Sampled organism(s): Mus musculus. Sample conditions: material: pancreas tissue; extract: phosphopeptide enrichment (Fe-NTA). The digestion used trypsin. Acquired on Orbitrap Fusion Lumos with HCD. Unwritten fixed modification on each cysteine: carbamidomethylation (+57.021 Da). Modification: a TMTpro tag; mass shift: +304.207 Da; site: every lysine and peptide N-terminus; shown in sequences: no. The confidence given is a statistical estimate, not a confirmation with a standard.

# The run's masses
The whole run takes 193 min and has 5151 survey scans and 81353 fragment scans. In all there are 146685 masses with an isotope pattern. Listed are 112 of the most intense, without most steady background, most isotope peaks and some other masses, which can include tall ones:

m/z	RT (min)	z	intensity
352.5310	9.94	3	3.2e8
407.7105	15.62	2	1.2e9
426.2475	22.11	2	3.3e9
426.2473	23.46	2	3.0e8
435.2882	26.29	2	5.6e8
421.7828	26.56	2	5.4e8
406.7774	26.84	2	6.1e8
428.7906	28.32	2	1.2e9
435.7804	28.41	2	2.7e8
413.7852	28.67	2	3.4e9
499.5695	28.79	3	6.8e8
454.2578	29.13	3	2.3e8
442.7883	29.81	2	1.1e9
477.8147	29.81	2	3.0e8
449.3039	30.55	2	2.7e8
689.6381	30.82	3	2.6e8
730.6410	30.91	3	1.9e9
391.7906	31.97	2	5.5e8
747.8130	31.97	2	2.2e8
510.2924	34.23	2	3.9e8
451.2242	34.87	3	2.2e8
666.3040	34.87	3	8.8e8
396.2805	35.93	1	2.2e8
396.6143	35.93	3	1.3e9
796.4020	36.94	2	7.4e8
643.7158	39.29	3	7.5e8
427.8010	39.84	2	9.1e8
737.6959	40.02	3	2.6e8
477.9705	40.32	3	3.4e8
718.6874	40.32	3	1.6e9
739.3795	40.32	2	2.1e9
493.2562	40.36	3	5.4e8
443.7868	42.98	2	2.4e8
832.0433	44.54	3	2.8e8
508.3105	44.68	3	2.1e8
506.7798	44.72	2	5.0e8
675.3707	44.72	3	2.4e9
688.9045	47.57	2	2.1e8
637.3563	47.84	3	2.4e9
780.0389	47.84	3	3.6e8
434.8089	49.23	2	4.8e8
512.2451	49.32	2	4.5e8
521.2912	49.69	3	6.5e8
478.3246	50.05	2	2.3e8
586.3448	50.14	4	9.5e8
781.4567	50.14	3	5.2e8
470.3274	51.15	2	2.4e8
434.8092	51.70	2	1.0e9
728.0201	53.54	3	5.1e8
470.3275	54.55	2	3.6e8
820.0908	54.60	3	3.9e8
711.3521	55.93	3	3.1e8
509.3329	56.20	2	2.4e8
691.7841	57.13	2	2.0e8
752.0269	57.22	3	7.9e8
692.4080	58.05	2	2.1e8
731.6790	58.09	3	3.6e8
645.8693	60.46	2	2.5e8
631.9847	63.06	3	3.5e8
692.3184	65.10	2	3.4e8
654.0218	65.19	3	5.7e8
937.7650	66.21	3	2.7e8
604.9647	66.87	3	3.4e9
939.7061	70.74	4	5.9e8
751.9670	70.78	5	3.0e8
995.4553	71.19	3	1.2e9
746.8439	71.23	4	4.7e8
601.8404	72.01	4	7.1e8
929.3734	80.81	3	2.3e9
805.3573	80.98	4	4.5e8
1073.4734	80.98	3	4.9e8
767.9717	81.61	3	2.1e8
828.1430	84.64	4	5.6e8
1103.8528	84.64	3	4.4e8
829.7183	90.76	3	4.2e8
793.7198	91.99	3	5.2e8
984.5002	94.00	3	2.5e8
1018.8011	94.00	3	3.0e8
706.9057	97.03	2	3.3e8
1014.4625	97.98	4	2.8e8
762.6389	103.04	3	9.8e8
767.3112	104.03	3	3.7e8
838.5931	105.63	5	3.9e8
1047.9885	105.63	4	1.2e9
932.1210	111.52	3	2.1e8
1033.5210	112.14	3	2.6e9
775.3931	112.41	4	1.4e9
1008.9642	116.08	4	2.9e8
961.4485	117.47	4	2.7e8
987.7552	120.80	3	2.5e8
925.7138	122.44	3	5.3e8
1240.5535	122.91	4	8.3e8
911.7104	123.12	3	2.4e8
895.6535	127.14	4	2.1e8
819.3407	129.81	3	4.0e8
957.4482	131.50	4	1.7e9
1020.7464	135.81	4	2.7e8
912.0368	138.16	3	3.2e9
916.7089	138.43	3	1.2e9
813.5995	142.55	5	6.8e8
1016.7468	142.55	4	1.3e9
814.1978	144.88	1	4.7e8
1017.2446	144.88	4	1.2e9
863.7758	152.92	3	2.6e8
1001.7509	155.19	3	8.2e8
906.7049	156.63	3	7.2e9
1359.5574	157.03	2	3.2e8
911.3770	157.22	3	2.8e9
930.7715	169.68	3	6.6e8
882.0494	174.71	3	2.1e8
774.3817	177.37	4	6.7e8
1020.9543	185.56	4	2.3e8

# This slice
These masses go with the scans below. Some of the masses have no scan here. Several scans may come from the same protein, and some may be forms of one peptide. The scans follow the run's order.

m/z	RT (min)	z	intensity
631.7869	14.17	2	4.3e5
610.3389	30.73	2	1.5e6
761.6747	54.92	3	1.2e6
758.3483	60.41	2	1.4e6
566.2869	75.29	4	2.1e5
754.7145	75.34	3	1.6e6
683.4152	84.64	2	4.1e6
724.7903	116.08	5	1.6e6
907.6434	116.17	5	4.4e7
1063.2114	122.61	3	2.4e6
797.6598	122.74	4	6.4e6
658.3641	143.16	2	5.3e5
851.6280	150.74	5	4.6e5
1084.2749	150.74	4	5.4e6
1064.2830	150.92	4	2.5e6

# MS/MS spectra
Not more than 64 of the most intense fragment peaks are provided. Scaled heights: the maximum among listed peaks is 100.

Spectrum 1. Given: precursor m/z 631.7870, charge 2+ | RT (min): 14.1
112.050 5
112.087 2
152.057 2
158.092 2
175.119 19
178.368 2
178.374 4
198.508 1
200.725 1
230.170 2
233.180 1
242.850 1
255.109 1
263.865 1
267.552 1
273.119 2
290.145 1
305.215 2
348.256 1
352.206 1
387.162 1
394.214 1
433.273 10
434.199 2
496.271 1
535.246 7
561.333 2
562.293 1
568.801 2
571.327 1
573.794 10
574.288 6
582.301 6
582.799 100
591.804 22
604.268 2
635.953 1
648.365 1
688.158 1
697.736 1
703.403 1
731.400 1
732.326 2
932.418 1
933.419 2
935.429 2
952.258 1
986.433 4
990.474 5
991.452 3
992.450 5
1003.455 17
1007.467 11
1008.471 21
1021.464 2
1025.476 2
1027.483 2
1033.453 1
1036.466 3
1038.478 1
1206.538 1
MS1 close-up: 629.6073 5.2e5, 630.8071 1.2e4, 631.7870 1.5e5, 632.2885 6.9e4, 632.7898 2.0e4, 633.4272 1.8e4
Peptide call: QQS[Phospho]TGSDR
Estimated confidence: leaning, 80%
Next best: QQST[Phospho]GSDR (doubtful, 20%)
Ion assignments for the first candidate:
175.119: y1
290.145: y2
434.199: y4
535.246: y5
433.273: b1
561.333: b2
158.092: y1-NH3
273.119: y2-NH3
604.268: y6-H3PO4
732.326: y7-H3PO4
731.400: b4-H3PO4
990.474: b7-H3PO4
582.799: parent-H3PO4(2+)
112.087: imm(R-NH3)
305.215: whole tag

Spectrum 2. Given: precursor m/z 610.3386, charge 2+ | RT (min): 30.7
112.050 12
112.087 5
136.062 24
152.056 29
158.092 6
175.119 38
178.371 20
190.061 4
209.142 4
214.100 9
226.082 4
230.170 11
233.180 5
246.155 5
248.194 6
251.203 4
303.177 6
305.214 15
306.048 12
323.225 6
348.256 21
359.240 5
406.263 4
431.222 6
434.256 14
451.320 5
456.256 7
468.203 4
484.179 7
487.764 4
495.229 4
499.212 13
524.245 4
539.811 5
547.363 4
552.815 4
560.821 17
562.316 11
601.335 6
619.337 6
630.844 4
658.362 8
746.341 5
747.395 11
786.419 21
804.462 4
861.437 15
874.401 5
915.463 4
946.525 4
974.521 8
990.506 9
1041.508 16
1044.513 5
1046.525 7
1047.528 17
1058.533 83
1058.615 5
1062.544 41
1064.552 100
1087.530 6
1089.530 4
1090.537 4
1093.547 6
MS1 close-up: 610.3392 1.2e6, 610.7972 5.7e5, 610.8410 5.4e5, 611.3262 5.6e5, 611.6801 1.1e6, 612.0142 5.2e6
Peptide call: EQGQNLAR
Estimated confidence: confident, 99%
Ion assignments:
175.119: y1
246.155: y2
359.240: y3
601.335: y5
658.362: y6
786.419: y7
434.256: b1
562.316: b2
619.337: b3
747.395: b4
861.437: b5
974.521: b6
158.092: y1-NH3
456.256: y4-NH3
406.263: a1
946.525: a6
112.087: imm(R-NH3)
305.214: whole tag

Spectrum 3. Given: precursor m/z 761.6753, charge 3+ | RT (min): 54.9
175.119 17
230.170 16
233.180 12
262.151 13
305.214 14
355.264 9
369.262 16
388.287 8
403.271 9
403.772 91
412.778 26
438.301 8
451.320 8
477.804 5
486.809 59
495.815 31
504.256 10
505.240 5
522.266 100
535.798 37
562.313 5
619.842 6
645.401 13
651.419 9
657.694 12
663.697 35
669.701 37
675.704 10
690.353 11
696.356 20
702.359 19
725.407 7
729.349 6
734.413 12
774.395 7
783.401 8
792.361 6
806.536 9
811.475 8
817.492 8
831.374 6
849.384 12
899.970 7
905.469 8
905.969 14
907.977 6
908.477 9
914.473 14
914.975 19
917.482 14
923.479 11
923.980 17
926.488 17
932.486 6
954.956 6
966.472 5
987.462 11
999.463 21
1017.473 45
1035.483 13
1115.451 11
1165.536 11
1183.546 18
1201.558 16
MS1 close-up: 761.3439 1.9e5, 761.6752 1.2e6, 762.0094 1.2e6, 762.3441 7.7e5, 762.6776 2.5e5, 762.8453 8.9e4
Peptide call: KS[Phospho]PS[Phospho]PAGGGSS[Phospho]PYSR
Estimated confidence: leaning, 80%
Next best: KS[Phospho]PS[Phospho]PAGGGS[Phospho]SPYSR (doubtful, 15%)
Ion assignments for the first candidate:
175.119: y1
262.151: y2
522.266: y4
1115.451: y11
369.262: b1(2+)
504.256: y4-H2O
505.240: y4-NH3
792.361: y8-H3PO4
849.384: y9-H3PO4
1017.473: y11-H3PO4
806.536: b2-H3PO4
403.772: b2-H3PO4(2+)
535.798: b4-H3PO4(2+)
619.842: b6-H3PO4(2+)
305.214: whole tag

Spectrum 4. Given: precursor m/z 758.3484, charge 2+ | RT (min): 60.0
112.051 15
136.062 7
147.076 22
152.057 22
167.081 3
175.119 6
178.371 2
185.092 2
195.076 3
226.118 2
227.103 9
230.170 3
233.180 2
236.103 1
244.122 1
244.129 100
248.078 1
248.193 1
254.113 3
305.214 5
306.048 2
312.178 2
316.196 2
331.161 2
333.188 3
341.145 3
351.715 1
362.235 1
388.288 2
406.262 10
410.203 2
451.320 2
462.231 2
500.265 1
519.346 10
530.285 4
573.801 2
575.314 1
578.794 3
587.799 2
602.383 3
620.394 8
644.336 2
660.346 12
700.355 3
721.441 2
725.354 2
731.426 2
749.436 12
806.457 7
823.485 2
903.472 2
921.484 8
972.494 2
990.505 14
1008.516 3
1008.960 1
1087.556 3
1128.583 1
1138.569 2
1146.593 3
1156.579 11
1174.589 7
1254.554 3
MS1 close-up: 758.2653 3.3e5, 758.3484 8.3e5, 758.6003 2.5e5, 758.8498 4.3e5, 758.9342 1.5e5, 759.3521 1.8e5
Peptide call: TLTEGDS[Phospho]PSPQ
Estimated confidence: leaning, 70%
Next best: TLTEGDSPS[Phospho]PQ (doubtful, 25%)
Ion assignments for the first candidate:
147.076: y1
244.129: y2
331.161: y3
406.262: b1
519.346: b2
620.394: b3
749.436: b4
806.457: b5
921.484: b6
226.118: y2-H2O
227.103: y2-NH3
410.203: y4-H2O
602.383: b3-H2O
731.426: b4-H2O
903.472: b6-H2O
990.505: b7-H3PO4
1087.556: b8-H3PO4
1174.589: b9-H3PO4
1254.554: b9-H2O
721.441: a4
167.081: int. PS-H2O
185.092: int. PS
305.214: whole tag

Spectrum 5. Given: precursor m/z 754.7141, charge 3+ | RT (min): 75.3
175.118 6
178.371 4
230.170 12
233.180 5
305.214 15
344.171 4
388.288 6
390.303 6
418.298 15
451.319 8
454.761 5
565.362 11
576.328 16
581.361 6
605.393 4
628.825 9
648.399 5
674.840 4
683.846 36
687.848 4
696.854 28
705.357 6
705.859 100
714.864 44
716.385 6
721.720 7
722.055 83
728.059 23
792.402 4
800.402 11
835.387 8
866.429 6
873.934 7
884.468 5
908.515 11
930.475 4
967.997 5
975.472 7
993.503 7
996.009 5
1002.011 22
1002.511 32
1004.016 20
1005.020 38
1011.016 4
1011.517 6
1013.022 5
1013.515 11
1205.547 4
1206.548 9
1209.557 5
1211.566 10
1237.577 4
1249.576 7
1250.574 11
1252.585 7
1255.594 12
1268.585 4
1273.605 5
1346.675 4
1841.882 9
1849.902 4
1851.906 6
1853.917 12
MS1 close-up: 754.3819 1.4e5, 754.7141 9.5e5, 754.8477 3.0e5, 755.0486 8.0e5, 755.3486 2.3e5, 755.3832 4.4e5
Peptide call: LYSSEESRPYT[Phospho]NK
Estimated confidence: confident, 99%
Ion assignments:
451.319: y1
565.362: y2
418.298: b1
581.361: b2
884.468: b5
1013.515: b6
628.825: b8(2+)
648.399: y3-H3PO4
908.515: y5-H3PO4
454.761: y5-H3PO4(2+)
576.328: y7-H3PO4(2+)
792.402: y11-H3PO4(2+)
873.934: y12-H3PO4(2+)
800.402: b11-H3PO4(2+)
390.303: a1
722.055: parent-H3PO4(3+)
305.214: whole tag

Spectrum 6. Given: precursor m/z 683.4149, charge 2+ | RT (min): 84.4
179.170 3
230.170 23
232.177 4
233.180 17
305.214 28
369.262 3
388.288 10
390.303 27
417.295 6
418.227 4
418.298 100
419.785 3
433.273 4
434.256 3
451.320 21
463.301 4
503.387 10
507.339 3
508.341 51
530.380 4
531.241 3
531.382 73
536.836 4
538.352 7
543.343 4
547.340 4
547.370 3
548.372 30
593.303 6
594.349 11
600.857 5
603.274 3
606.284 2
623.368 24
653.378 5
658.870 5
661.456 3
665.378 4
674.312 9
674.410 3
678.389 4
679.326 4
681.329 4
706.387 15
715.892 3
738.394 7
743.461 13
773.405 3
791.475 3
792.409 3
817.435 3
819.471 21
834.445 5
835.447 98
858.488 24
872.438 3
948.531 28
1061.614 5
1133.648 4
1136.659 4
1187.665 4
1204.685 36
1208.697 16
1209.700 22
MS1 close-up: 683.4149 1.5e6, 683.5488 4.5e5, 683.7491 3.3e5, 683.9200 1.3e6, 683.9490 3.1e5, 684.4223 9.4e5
Peptide call: LLPDDGK
Estimated confidence: leaning, 75%
Ion assignments:
451.320: y1
508.341: y2
623.368: y3
738.394: y4
835.447: y5
418.227: y5(2+)
948.531: y6
418.298: b1
531.382: b2
743.461: b4
858.488: b5
817.435: y5-H2O
390.303: a1
503.387: a2
674.410: parent-H2O(2+)
305.214: whole tag

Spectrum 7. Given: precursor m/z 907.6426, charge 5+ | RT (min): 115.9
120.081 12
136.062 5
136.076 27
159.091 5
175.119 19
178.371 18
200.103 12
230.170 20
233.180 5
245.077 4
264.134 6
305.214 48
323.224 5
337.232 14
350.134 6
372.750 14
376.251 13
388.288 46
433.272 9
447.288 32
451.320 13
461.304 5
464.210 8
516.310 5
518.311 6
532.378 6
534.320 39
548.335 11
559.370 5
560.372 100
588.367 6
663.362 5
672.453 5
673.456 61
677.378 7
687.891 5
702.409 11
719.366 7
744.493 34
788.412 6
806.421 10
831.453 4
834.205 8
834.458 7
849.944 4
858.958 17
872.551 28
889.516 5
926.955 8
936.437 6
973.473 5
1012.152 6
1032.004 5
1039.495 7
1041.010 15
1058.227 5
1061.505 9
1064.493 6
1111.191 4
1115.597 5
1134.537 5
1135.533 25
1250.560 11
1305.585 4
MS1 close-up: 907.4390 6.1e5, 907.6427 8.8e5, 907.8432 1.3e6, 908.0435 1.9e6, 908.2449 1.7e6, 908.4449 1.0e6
Peptide call: AALLAQYADVT[Phospho]DEEDEADKKDDAGASTANVSSDR
Estimated confidence: leaning, 75%
Next best: AALLAQY[Phospho]ADVTDEEDEADKKDDAGASTANVSSDR (doubtful, 10%)
Ion assignments for the first candidate:
175.119: y1
464.210: y4
936.437: y9
1064.493: y11
1135.533: y12
1250.560: y13
1115.597: y16(2+)
973.473: y22(3+)
376.251: b1
447.288: b2
560.372: b3
673.456: b4
744.493: b5
872.551: b6
532.378: a3
200.103: int. AQ
245.077: int. DE
350.134: int. YAD
548.335: int. DK
663.362: int. KDD
136.076: imm(Y)
305.214: whole tag

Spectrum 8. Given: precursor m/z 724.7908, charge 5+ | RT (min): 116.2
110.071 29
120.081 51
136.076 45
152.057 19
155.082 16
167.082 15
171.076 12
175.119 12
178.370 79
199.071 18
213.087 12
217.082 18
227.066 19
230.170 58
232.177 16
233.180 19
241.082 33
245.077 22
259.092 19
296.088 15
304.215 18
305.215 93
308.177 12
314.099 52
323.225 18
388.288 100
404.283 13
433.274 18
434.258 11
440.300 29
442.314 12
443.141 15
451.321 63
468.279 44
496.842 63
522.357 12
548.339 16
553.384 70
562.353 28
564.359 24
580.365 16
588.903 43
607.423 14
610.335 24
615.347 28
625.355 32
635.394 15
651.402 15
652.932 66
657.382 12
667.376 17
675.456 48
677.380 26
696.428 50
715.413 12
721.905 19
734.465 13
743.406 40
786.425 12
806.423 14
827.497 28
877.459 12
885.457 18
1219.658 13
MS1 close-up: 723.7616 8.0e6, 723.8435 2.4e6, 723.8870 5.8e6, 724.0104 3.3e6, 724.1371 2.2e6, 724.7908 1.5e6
Peptide call: KAALLAQYADVT[Phospho]DEEDEADKK
Estimated confidence: confident, 99%
Ion assignments:
451.321: y1
442.314: y2(2+)
657.382: y6(2+)
721.905: y7(2+)
786.425: y8(2+)
440.300: b3(2+)
496.842: b4(2+)
553.384: b5(2+)
588.903: b6(2+)
652.932: b7(2+)
734.465: b8(2+)
827.497: b10(2+)
885.457: y10-H3PO4(2+)
136.076: imm(Y)
305.215: whole tag

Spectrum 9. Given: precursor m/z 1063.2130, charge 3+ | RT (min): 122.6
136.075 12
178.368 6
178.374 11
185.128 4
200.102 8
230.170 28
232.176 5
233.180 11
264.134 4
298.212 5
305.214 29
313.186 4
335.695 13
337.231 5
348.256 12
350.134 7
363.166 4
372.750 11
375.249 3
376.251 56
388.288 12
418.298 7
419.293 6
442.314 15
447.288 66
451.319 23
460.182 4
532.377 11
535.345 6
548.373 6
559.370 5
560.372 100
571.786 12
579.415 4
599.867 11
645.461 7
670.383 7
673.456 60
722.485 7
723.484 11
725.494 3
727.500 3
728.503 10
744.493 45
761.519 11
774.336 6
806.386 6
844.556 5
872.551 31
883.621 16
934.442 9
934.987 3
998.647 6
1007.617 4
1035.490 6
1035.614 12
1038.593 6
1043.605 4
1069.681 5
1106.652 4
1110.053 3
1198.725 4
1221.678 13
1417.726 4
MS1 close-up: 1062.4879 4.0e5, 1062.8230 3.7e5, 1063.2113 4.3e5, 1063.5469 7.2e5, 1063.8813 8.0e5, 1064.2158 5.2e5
Peptide call: AALLAQYADVT[Phospho]DEEDEADKK
Estimated confidence: confident, 99%
Ion assignments:
451.319: y1
883.621: y2
442.314: y2(2+)
998.647: y3
1069.681: y4
535.345: y4(2+)
1198.725: y5
599.867: y5(2+)
934.442: y10(2+)
376.251: b1
447.288: b2
560.372: b3
673.456: b4
744.493: b5
872.551: b6
1035.614: b7
1106.652: b8
1221.678: b9
934.987: y11-H3PO4(2+)
348.256: a1
419.293: a2
532.377: a3
645.461: a4
844.556: a6
1007.617: a7
185.128: int. AL
200.102: int. AQ
298.212: int. ALL
313.186: int. LAQ
350.134: int. YAD
363.166: int. AQY
136.075: imm(Y)
305.214: whole tag

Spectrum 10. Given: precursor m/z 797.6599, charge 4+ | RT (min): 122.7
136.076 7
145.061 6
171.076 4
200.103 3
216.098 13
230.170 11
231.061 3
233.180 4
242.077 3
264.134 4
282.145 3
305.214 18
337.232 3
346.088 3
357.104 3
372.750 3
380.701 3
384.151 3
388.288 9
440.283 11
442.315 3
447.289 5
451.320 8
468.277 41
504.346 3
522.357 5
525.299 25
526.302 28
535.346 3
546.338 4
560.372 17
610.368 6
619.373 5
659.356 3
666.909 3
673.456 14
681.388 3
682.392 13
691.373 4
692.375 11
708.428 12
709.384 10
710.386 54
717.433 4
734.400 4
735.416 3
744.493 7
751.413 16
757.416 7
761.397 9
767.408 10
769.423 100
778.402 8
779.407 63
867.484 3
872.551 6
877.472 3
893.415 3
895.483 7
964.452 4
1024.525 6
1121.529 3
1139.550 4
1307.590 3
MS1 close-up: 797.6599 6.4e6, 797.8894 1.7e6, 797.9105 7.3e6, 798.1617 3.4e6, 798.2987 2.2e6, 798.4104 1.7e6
Peptide call: AALLAQYADVT[Phospho]DEEDEADKK
Estimated confidence: tentative, 50%
Next best: AALLAQY[Phospho]ADVTDEEDEADKK (tentative, 40%)
Ion assignments for the first candidate:
451.320: y1
442.315: y2(2+)
535.346: y4(2+)
447.289: b2
560.372: b3
673.456: b4
744.493: b5
872.551: b6
136.076: imm(Y)
305.214: whole tag

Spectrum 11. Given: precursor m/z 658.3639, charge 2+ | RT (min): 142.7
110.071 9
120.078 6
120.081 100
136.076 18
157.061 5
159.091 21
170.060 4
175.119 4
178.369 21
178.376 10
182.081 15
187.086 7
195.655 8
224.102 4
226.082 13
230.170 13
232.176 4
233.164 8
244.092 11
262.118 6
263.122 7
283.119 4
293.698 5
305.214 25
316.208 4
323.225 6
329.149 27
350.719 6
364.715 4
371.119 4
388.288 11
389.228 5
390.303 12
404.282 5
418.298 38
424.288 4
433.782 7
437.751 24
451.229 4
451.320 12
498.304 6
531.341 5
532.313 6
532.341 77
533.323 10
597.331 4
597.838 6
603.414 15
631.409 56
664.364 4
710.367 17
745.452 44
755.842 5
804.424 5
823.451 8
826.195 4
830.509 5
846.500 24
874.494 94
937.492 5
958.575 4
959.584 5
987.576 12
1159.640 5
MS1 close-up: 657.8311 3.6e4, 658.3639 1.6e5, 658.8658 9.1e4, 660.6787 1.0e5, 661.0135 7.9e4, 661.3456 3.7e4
Peptide call: INVNEIFY
Estimated confidence: confident, 99%
Ion assignments:
182.081: y1
329.149: y2
418.298: b1
532.341: b2
631.409: b3
745.452: b4
874.494: b5
987.576: b6
390.303: a1
603.414: a3
846.500: a5
959.584: a6
226.082: int. NE-H2O
244.092: int. NE
120.081: imm(F)
136.076: imm(Y)
305.214: whole tag

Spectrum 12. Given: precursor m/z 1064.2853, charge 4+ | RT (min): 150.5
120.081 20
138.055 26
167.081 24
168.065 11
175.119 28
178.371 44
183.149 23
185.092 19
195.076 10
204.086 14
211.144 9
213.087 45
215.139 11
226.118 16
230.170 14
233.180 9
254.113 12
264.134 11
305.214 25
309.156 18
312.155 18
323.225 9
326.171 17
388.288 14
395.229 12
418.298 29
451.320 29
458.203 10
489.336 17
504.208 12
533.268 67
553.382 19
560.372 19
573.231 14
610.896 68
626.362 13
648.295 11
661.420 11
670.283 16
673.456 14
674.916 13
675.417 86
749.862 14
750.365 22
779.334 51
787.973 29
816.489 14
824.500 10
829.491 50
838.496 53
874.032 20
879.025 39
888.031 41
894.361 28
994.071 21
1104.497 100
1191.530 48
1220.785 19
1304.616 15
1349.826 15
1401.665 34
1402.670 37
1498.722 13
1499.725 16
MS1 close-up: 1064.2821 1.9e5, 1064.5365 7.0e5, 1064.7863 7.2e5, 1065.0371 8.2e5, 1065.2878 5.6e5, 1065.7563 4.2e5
Peptide call: LAALKDEPQTVPDVPSFGDS[Phospho]PPLSPIDMDTQER
Estimated confidence: leaning, 80%
Next best: LAALKDEPQTVPDVPS[Phospho]FGDSPPLSPIDMDTQER (doubtful, 20%)
Ion assignments for the first candidate:
175.119: y1
533.268: y4
648.295: y5
779.334: y6
894.361: y7
1104.497: y9
1191.530: y10
1304.616: y11
1401.665: y12
1498.722: y13
749.862: y13(2+)
418.298: b1
489.336: b2
560.372: b3
673.456: b4
553.382: b5(2+)
1220.785: b6
610.896: b6(2+)
1349.826: b7
675.417: b7(2+)
787.973: b9(2+)
838.496: b10(2+)
888.031: b11(2+)
994.071: b13(2+)
829.491: b10-H2O(2+)
879.025: b11-H2O(2+)
167.081: int. PS-H2O
183.149: int. PL-CO
185.092: int. PS
211.144: int. PL
213.087: int. PD
226.118: int. PQ
312.155: int. VPD
326.171: int. PID
395.229: int. PPLS
504.208: int. PSFGD
661.420: int. LKD
120.081: imm(F)
305.214: whole tag
750.365: y13(2+) M+1
1402.670: y12 M+1
1499.725: y13 M+1

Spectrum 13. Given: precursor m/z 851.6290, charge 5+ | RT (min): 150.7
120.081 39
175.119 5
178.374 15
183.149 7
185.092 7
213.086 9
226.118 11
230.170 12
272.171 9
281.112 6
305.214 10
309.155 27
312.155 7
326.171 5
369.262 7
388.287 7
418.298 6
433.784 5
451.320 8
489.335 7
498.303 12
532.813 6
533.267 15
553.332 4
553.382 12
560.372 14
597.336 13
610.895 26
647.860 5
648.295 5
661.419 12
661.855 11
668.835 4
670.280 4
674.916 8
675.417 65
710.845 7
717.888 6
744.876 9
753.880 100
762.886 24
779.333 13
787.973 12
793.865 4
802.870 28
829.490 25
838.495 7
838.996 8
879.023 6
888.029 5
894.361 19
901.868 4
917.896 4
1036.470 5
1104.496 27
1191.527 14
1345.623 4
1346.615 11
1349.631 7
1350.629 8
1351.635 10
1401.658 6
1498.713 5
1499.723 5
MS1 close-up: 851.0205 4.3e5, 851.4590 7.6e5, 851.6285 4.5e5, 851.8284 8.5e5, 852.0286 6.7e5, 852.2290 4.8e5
Peptide call: LAALKDEPQTVPDVPSFGDS[Phospho]PPLSPIDMDTQER
Estimated confidence: leaning, 65%
Next best: LAALKDEPQTVPDVPS[Phospho]FGDSPPLSPIDMDTQER (doubtful, 15%); LAALKDEPQT[Phospho]VPDVPSFGDSPPLSPIDMDTQER (doubtful, 15%)
Ion assignments for the first candidate:
175.119: y1
533.267: y4
648.295: y5
779.333: y6
894.361: y7
1104.496: y9
1191.527: y10
1401.658: y12
1498.713: y13
418.298: b1
489.335: b2
560.372: b3
553.382: b5(2+)
610.895: b6(2+)
675.417: b7(2+)
787.973: b9(2+)
838.495: b10(2+)
888.029: b11(2+)
829.490: b10-H2O(2+)
879.023: b11-H2O(2+)
185.092: int. PS
213.086: int. PD
226.118: int. PQ
312.155: int. VPD
326.171: int. PID
661.419: int. LKD
120.081: imm(F)
305.214: whole tag
838.996: b10(2+) M+1
1499.723: y13 M+1

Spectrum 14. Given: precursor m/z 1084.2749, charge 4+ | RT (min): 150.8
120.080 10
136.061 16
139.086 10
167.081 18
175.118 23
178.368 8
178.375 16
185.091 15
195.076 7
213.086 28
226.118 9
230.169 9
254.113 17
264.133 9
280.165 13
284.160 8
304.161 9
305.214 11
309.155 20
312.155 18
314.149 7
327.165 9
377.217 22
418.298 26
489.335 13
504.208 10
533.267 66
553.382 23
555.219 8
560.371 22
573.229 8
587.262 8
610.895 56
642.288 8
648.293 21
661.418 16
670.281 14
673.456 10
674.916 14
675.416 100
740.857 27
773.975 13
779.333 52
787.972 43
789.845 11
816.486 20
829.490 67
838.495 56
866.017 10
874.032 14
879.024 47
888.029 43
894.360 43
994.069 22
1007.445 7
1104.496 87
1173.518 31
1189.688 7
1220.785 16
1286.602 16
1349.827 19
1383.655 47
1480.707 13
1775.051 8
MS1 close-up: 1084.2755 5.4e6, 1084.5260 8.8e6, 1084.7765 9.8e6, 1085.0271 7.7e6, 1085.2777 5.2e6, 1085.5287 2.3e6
Peptide call: LAALKDEPQTVPDVPSFGDS[Phospho]PPLS[Phospho]PIDMDTQER
Estimated confidence: leaning, 80%
Next best: LAALKDEPQTVPDVPS[Phospho]FGDSPPLS[Phospho]PIDMDTQER (doubtful, 15%)
Ion assignments for the first candidate:
175.118: y1
304.161: y2
533.267: y4
648.293: y5
779.333: y6
894.360: y7
1007.445: y8
1104.496: y9
789.845: y13(2+)
418.298: b1
489.335: b2
560.371: b3
673.456: b4
553.382: b5(2+)
1220.785: b6
610.895: b6(2+)
1349.827: b7
675.416: b7(2+)
787.972: b9(2+)
838.495: b10(2+)
1775.051: b11
888.029: b11(2+)
994.069: b13(2+)
1173.518: y10-H3PO4
587.262: y10-H3PO4(2+)
1286.602: y11-H3PO4
1383.655: y12-H3PO4
1480.707: y13-H3PO4
740.857: y13-H3PO4(2+)
829.490: b10-H2O(2+)
879.024: b11-H2O(2+)
167.081: int. PS-H2O
185.091: int. PS
213.086: int. PD
226.118: int. PQ
284.160: int. VPS
309.155: int. PQT-H2O
312.155: int. VPD
327.165: int. PQT
504.208: int. PSFGD
661.418: int. LKD
120.080: imm(F)
305.214: whole tag

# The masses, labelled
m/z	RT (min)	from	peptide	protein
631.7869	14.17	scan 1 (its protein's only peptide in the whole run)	QQS[Phospho]TGSDR (site uncertain)	Myo1e (rests on one peptide)
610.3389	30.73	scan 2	EQGQNLAR	Rap1a (or a close relative)
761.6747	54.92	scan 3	KS[Phospho]PS[Phospho]PAGGGSS[Phospho]PYSR (site uncertain)	Cdk13
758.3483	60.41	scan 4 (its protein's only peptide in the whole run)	TLTEGDS[Phospho]PSPQ (site uncertain)	Cyb561 (rests on one peptide)
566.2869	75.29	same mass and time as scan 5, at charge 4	LYSSEESRPYT[Phospho]NK	Cdk13
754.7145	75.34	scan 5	LYSSEESRPYT[Phospho]NK	Cdk13
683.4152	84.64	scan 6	LLPDDGK (uncertain)	-
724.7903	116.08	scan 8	KAALLAQYADVT[Phospho]DEEDEADKK	Ccdc43
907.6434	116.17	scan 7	AALLAQYADVT[Phospho]DEEDEADKKDDAGASTANVSSDR (site uncertain)	Ccdc43
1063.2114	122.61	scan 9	AALLAQYADVT[Phospho]DEEDEADKK	Ccdc43
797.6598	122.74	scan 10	AALLAQYADVT[Phospho]DEEDEADKK (site uncertain)	Ccdc43
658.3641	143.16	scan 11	INVNEIFY	Rap1a (or a close relative)
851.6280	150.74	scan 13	LAALKDEPQTVPDVPSFGDS[Phospho]PPLSPIDMDTQER (site uncertain)	Jund
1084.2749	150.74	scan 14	LAALKDEPQTVPDVPSFGDS[Phospho]PPLS[Phospho]PIDMDTQER (site uncertain)	Jund
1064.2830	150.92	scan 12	LAALKDEPQTVPDVPSFGDS[Phospho]PPLSPIDMDTQER (site uncertain)	Jund

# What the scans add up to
- Scans 2 and 11: 2 peptides of Ras-related protein Rap-1A (Rap1a, P62835). These scans cover residues 129-136 and 152-159 of its 184 residues. Each could also come from a close relative.
- Scans 3 and 5: 2 peptides of Cyclin-dependent kinase 13 (Cdk13, Q69ZA1). These scans cover residues 340-354 and 861-873 of its 1511 residues.
- Scans 7, 8, 9 and 10: 3 peptides of Coiled-coil domain-containing protein 43 (Ccdc43, Q9CR29). These scans cover residues 126-160 of its 222 residues.